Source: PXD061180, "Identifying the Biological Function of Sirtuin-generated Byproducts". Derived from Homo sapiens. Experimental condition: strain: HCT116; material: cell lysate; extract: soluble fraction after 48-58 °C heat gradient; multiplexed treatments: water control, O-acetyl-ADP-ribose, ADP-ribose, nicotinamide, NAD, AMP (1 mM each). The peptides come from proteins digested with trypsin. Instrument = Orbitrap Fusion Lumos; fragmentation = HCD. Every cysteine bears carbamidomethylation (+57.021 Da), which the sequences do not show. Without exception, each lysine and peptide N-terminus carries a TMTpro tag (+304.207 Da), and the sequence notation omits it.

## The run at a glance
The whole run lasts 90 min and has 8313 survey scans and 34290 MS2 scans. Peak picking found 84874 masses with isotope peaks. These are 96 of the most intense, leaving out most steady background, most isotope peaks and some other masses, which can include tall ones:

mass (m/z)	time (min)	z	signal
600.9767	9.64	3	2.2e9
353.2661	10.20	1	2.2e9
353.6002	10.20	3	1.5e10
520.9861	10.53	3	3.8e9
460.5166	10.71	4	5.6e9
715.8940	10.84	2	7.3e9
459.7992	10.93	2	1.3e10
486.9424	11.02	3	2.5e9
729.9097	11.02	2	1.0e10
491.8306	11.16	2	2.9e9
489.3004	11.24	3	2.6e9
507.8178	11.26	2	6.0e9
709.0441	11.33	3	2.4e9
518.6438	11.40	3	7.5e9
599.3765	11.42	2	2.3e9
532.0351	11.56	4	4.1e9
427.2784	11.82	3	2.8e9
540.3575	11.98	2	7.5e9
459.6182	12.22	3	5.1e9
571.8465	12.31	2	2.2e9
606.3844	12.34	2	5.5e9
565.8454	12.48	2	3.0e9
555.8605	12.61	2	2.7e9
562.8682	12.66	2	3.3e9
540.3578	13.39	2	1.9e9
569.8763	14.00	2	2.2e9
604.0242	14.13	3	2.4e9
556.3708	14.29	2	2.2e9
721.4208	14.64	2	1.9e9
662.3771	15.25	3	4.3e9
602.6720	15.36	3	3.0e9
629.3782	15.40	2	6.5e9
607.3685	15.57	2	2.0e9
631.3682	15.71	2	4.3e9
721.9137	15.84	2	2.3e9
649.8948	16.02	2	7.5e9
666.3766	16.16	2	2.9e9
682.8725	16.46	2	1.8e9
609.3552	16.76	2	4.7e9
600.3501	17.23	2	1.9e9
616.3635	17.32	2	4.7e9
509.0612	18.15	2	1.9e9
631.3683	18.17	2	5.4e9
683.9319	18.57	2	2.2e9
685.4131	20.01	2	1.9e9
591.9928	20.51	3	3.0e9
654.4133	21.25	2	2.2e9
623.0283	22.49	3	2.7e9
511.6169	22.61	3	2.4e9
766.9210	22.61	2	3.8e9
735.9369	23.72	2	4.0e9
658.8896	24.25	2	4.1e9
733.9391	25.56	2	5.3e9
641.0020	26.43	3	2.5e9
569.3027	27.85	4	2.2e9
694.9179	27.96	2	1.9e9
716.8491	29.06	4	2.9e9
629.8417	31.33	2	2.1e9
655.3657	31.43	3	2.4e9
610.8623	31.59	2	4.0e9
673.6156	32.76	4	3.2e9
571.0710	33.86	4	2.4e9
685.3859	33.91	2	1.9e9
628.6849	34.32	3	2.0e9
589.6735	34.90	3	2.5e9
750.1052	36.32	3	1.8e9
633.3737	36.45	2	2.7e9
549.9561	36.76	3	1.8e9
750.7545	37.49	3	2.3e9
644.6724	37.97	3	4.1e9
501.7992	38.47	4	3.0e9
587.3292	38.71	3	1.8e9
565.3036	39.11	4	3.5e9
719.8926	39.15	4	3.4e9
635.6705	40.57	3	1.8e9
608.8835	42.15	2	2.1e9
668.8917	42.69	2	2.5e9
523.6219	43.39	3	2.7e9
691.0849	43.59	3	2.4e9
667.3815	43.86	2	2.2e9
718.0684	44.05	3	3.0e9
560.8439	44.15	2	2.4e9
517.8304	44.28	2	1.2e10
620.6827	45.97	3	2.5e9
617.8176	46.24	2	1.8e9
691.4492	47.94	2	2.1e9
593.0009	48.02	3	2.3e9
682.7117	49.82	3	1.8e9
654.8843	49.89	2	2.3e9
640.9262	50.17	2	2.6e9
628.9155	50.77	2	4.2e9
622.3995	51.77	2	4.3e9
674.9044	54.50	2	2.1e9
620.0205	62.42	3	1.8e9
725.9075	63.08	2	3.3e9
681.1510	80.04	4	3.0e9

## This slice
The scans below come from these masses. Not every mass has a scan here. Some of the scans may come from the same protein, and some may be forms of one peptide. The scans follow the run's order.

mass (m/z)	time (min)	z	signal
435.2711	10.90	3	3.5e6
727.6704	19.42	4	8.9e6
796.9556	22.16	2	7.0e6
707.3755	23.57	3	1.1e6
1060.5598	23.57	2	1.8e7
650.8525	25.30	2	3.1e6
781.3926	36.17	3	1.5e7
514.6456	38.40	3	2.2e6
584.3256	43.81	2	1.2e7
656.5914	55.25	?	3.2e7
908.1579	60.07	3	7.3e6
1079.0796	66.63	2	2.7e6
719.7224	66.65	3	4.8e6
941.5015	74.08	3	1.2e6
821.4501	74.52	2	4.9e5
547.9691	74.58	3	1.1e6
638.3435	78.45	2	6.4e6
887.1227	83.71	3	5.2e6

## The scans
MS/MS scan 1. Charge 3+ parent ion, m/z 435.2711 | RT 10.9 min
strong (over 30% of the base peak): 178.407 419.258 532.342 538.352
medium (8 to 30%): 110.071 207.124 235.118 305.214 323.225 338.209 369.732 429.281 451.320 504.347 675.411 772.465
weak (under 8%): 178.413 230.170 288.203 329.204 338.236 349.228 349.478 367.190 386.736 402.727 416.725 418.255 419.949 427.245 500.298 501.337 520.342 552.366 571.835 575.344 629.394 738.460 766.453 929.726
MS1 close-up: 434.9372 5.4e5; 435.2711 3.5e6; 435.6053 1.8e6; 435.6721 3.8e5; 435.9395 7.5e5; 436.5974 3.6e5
Possible identities: {"GLGPHSK": "60%", "GGLPHSK": "5%"}
Interpreted peaks, taking the likeliest candidate: 110.071 = immonium H; 207.124 = internal PH-28; 235.118 = internal PH; 305.214 = intact tag; 329.204 = y_3-18^2; 338.209 = y_3^2; 386.736 = y_4^2; 427.245 = b_6^2; 451.320 = y_1; 504.347 = a_3; 520.342 = y_2-18; 532.342 = b_3; 538.352 = y_2; 629.394 = b_4; 675.411 = y_3; 738.460 = a_5; 766.453 = b_5; 772.465 = y_4

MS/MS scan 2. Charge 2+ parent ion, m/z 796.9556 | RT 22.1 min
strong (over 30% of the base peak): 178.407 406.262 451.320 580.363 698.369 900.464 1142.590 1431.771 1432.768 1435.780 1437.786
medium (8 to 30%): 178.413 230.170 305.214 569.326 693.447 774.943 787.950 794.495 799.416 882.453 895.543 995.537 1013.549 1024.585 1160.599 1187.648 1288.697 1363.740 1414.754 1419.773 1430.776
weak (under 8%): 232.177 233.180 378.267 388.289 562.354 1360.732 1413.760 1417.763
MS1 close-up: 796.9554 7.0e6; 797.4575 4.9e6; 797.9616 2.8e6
Possible identities: {"TYETTLEK": "99%"}
Interpreted peaks: 305.214 = intact tag; 378.267 = a_1; 406.262 = b_1; 451.320 = y_1; 562.354 = y_2-18; 569.326 = b_2; 580.363 = y_2; 693.447 = y_3; 698.369 = b_3; 787.950 = prec-18^2; 794.495 = y_4; 799.416 = b_4; 882.453 = b_5-18; 895.543 = y_5; 900.464 = b_5; 995.537 = b_6-18; 1013.549 = b_6; 1024.585 = y_6; 1142.590 = b_7; 1187.648 = y_7

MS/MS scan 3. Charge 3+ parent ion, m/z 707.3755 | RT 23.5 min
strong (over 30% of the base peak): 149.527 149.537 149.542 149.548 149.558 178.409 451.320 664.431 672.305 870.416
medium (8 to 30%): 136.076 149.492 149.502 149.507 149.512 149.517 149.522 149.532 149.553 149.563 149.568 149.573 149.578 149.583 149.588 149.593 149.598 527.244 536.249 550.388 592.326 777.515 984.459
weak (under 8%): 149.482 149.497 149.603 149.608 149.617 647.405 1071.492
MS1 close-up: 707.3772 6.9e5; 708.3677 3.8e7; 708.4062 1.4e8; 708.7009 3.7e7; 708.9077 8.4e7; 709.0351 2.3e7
Possible identities: {"SAEDYNSSNALNVK": "99%"}
Interpreted peaks: 136.076 = immonium Y; 451.320 = y_1; 550.388 = y_2; 592.326 = b_3; 647.405 = y_3-17; 664.431 = y_3; 777.515 = y_4; 870.416 = b_5; 984.459 = b_6; 1071.492 = b_7

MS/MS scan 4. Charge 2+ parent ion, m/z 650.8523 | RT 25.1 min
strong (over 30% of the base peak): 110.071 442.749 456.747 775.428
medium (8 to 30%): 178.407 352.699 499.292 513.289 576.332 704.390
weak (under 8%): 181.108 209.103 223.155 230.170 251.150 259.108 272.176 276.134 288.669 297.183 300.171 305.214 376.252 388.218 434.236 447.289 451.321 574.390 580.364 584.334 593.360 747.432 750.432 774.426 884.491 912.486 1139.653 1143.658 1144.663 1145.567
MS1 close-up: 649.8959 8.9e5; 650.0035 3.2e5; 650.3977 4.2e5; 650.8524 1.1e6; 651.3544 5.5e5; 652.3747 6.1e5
Possible identities: {"AAEQAHLWA": "99%"}
Interpreted peaks: 110.071 = immonium H; 181.108 = internal AH-28; 209.103 = internal AH; 223.155 = internal HL-28; 251.150 = internal HL; 272.176 = internal LW-28; 276.134 = y_2; 300.171 = internal LW; 305.214 = intact tag; 376.252 = b_1; 447.289 = b_2; 456.747 = b_6^2; 513.289 = b_7^2; 576.332 = b_3; 704.390 = b_4; 747.432 = a_5; 775.428 = b_5; 884.491 = a_6; 912.486 = b_6

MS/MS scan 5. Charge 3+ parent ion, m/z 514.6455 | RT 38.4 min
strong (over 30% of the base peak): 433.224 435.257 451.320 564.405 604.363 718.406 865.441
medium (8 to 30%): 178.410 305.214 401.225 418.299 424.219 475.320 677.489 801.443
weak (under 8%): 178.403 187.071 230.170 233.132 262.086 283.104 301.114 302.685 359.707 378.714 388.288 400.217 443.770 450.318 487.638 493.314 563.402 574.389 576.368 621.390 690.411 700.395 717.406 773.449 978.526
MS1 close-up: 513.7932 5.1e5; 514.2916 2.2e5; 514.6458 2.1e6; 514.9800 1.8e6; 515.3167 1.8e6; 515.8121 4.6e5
Possible identities: {"LGENM[Oxidation]ILK": "99%"}
Interpreted peaks: 187.071 = internal GE; 262.086 = internal NM[Oxidation]; 283.104 = internal GEN-18; 301.114 = internal GEN; 305.214 = intact tag; 418.299 = b_1; 451.320 = y_1; 475.320 = b_2; 493.314 = prec-64^3; 564.405 = y_2; 576.368 = a_3; 604.363 = b_3; 677.489 = y_3; 690.411 = a_4; 700.395 = b_4-18; 718.406 = b_4; 801.443 = b_5-64; 865.441 = b_5; 978.526 = b_6

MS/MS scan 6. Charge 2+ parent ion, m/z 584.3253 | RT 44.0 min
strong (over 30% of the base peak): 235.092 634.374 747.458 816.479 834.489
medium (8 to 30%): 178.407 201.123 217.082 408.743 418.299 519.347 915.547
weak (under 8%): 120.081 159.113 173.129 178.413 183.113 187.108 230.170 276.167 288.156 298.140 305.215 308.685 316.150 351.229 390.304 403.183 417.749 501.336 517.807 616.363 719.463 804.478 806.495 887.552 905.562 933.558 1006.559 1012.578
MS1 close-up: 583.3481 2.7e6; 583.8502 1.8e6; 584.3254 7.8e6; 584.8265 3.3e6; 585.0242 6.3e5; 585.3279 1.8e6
Possible identities: {"LTDISVTD": "99%"}
Interpreted peaks: 159.113 = internal SV-28; 173.129 = internal IS-28; 183.113 = internal IS-18; 187.108 = internal SV; 201.123 = internal IS; 217.082 = y_2-18; 235.092 = y_2; 288.156 = internal SVT; 305.215 = intact tag; 316.150 = y_3-18; 390.304 = a_1; 403.183 = y_4-18; 418.299 = b_1; 501.336 = b_2-18; 519.347 = b_2; 616.363 = b_3-18; 634.374 = b_3; 719.463 = a_4; 747.458 = b_4; 806.495 = a_5; 816.479 = b_5-18; 834.489 = b_5; 905.562 = a_6; 915.547 = b_6-18; 933.558 = b_6

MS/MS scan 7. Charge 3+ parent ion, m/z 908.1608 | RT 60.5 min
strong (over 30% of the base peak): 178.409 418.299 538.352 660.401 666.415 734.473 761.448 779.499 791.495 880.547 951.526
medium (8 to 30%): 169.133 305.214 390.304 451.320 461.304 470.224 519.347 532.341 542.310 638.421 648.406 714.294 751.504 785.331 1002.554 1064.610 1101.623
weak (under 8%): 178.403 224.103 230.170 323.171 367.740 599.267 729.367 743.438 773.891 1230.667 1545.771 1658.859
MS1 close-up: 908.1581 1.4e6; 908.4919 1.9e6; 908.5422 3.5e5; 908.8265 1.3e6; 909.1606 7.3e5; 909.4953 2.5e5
Possible identities: {"GVAQTPGSVEEDALLCGPVSK": "99%"}
Interpreted peaks: 305.214 = intact tag; 367.740 = y_4^2; 451.320 = y_1; 461.304 = b_2; 470.224 = internal PGSVE; 532.341 = b_3; 538.352 = y_2; 599.267 = internal PGSVEE; 660.401 = b_4; 734.473 = y_4; 743.438 = b_5-18; 761.448 = b_5; 791.495 = y_5; 951.526 = y_6; 1002.554 = b_8; 1064.610 = y_7; 1101.623 = b_9; 1230.667 = b_10; 1545.771 = b_13; 1658.859 = b_14

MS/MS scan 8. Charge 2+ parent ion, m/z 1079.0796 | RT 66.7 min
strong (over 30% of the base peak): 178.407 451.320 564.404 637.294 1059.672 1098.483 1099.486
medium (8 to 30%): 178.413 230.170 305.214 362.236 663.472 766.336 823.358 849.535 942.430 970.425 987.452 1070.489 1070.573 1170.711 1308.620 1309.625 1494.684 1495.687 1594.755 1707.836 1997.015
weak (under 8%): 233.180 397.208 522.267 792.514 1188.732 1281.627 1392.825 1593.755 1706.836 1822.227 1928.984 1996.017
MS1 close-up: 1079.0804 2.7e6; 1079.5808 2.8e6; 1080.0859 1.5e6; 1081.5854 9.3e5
Possible identities: {"GCDEGFQPLGEVIK": "99%"}
Interpreted peaks: 305.214 = intact tag; 362.236 = b_1; 397.208 = internal PLGE; 451.320 = y_1; 522.267 = b_2; 564.404 = y_2; 637.294 = b_3; 663.472 = y_3; 766.336 = b_4; 792.514 = y_4; 823.358 = b_5; 849.535 = y_5; 942.430 = a_6; 970.425 = b_6; 1059.672 = y_7; 1070.489 = a_7; 1070.573 = prec-17^2; 1098.483 = b_7; 1099.486 = b_7 13C; 1170.711 = y_8-17; 1308.620 = b_9; 1309.625 = b_9 13C; 1494.684 = b_11; 1593.755 = b_12; 1706.836 = b_13

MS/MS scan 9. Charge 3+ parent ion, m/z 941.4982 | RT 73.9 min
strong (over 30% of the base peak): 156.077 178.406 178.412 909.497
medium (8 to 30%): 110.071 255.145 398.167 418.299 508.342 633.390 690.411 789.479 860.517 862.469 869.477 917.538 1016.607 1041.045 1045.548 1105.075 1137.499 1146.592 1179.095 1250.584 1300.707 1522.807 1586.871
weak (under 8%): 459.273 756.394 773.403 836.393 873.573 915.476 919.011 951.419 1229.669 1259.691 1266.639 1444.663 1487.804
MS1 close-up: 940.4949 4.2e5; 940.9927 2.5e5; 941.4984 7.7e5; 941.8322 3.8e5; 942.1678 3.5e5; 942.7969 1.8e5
Possible identities: {"SLQGVAGVQDVEVHLEDQM[Oxidation]VLVH": "98%"}
Interpreted peaks: 110.071 = immonium H; 156.077 = y_1; 255.145 = y_2; 633.390 = b_3; 690.411 = b_4; 789.479 = b_5; 860.517 = b_6; 862.469 = b_14^2; 917.538 = b_7; 919.011 = b_15^2; 1016.607 = b_8; 1041.045 = b_17^2; 1105.075 = b_18^2; 1259.691 = b_10; 1487.804 = b_12; 1586.871 = b_13

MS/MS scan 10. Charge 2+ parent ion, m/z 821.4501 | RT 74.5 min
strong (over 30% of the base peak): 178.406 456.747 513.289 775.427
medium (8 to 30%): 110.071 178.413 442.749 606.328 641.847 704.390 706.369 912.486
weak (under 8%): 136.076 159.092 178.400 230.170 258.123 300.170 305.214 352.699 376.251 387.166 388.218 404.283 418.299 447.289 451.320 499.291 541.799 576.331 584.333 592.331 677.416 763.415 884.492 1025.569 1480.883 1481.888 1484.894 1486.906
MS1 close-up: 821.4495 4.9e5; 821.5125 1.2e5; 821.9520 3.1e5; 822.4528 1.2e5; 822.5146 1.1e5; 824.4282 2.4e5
Against scan 4, this peptide measures about 341.20 Da heavier. Recurring here: that scan's b_1, b_2, b_3, b_4, b_5, b_6, b_6^2 and b_7^2.
Possible identities: {"AAEQAHLWAELV": "99%"}
Interpreted peaks: 110.071 = immonium H; 159.092 = immonium W; 258.123 = internal WA; 300.170 = internal LW; 305.214 = intact tag; 376.251 = b_1; 387.166 = internal WAE; 447.289 = b_2; 456.747 = b_6^2; 513.289 = b_7^2; 576.331 = b_3; 606.328 = b_8^2; 641.847 = b_9^2; 704.390 = b_4; 706.369 = b_10^2; 775.427 = b_5; 884.492 = a_6; 912.486 = b_6; 1025.569 = b_7

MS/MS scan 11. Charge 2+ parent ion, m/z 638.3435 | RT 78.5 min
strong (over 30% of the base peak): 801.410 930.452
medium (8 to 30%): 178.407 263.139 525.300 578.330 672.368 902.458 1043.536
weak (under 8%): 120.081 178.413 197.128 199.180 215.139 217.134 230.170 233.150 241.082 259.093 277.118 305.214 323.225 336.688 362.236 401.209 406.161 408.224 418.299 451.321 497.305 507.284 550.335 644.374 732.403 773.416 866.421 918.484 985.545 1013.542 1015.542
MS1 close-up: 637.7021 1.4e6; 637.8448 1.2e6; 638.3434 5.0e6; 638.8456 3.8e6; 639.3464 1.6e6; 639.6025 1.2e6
Possible identities: {"GYFEELIT": "99%"}
Interpreted peaks: 120.081 = immonium F; 215.139 = y_2-18; 233.150 = y_2; 241.082 = internal EE-18; 259.093 = internal EE; 277.118 = internal FE; 305.214 = intact tag; 362.236 = b_1; 406.161 = internal FEE; 497.305 = a_2; 507.284 = b_2-18; 525.300 = b_2; 644.374 = a_3; 672.368 = b_3; 773.416 = a_4; 801.410 = b_4; 902.458 = a_5; 930.452 = b_5; 1015.542 = a_6; 1043.536 = b_6

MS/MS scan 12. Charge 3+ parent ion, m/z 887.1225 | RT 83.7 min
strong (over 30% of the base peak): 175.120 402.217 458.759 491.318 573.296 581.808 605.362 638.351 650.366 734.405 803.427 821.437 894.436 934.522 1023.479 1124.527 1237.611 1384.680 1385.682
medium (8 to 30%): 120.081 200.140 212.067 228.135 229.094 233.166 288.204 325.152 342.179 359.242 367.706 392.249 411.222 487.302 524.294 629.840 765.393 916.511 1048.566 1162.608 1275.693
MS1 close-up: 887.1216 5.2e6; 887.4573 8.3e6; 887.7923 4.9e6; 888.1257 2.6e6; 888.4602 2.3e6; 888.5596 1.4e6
Possible identities: {"SVNESLNNLFITEEDYQALR": "99%"}
Interpreted peaks: 120.081 = immonium F; 175.120 = y_1; 200.140 = internal LN-28; 228.135 = internal LN; 229.094 = internal NN; 288.204 = y_2; 342.179 = internal LNN; 359.242 = y_3; 392.249 = b_1; 487.302 = y_4; 491.318 = b_2; 605.362 = b_3; 650.366 = y_5; 734.405 = b_4; 765.393 = y_6; 803.427 = b_5-18; 821.437 = b_5; 894.436 = y_7; 916.511 = b_6-18; 934.522 = b_6; 1023.479 = y_8; 1048.566 = b_7; 1124.527 = y_9; 1162.608 = b_8; 1237.611 = y_10; 1275.693 = b_9; 1384.680 = y_11; 1385.682 = y_11 13C

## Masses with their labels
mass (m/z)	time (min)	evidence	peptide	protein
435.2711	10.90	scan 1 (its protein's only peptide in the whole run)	GLGPHSK (uncertain)	FNDC1, if the peptide is right (rests on one peptide)
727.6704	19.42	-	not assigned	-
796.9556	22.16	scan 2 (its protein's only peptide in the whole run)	TYETTLEK	ALB (rests on one peptide)
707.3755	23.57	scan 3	SAEDYNSSNALNVK	PAK1
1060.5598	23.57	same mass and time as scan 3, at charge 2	SAEDYNSSNALNVK	PAK1
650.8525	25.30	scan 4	AAEQAHLWA	CLTC (or a close relative)
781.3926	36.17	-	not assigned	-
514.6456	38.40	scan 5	LGENM[Oxidation]ILK	TSFM
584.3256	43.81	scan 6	LTDISVTD	LSM2
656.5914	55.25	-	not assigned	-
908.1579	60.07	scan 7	GVAQTPGSVEEDALLCGPVSK	MGME1
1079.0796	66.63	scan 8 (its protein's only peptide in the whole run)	GCDEGFQPLGEVIK	GIGYF1 (rests on one peptide)
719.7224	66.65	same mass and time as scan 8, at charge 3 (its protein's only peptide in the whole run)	GCDEGFQPLGEVIK	GIGYF1 (rests on one peptide)
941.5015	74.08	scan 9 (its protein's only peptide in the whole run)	SLQGVAGVQDVEVHLEDQM[Oxidation]VLVH	CCS (rests on one peptide)
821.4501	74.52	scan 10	AAEQAHLWAELV	CLTC (or a close relative)
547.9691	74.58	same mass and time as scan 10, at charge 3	AAEQAHLWAELV	CLTC (or a close relative)
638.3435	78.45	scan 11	GYFEELIT	CLTC
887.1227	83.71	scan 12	SVNESLNNLFITEEDYQALR	CLTC

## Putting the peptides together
- Scans 4, 10, 11 and 12: 4 peptides of Clathrin heavy chain 1 (CLTC, Q00610). These scans cover residues 1294-1301, 1351-1362 and 1462-1481 of its 1675 residues. 2 of the peptides could also come from a close relative.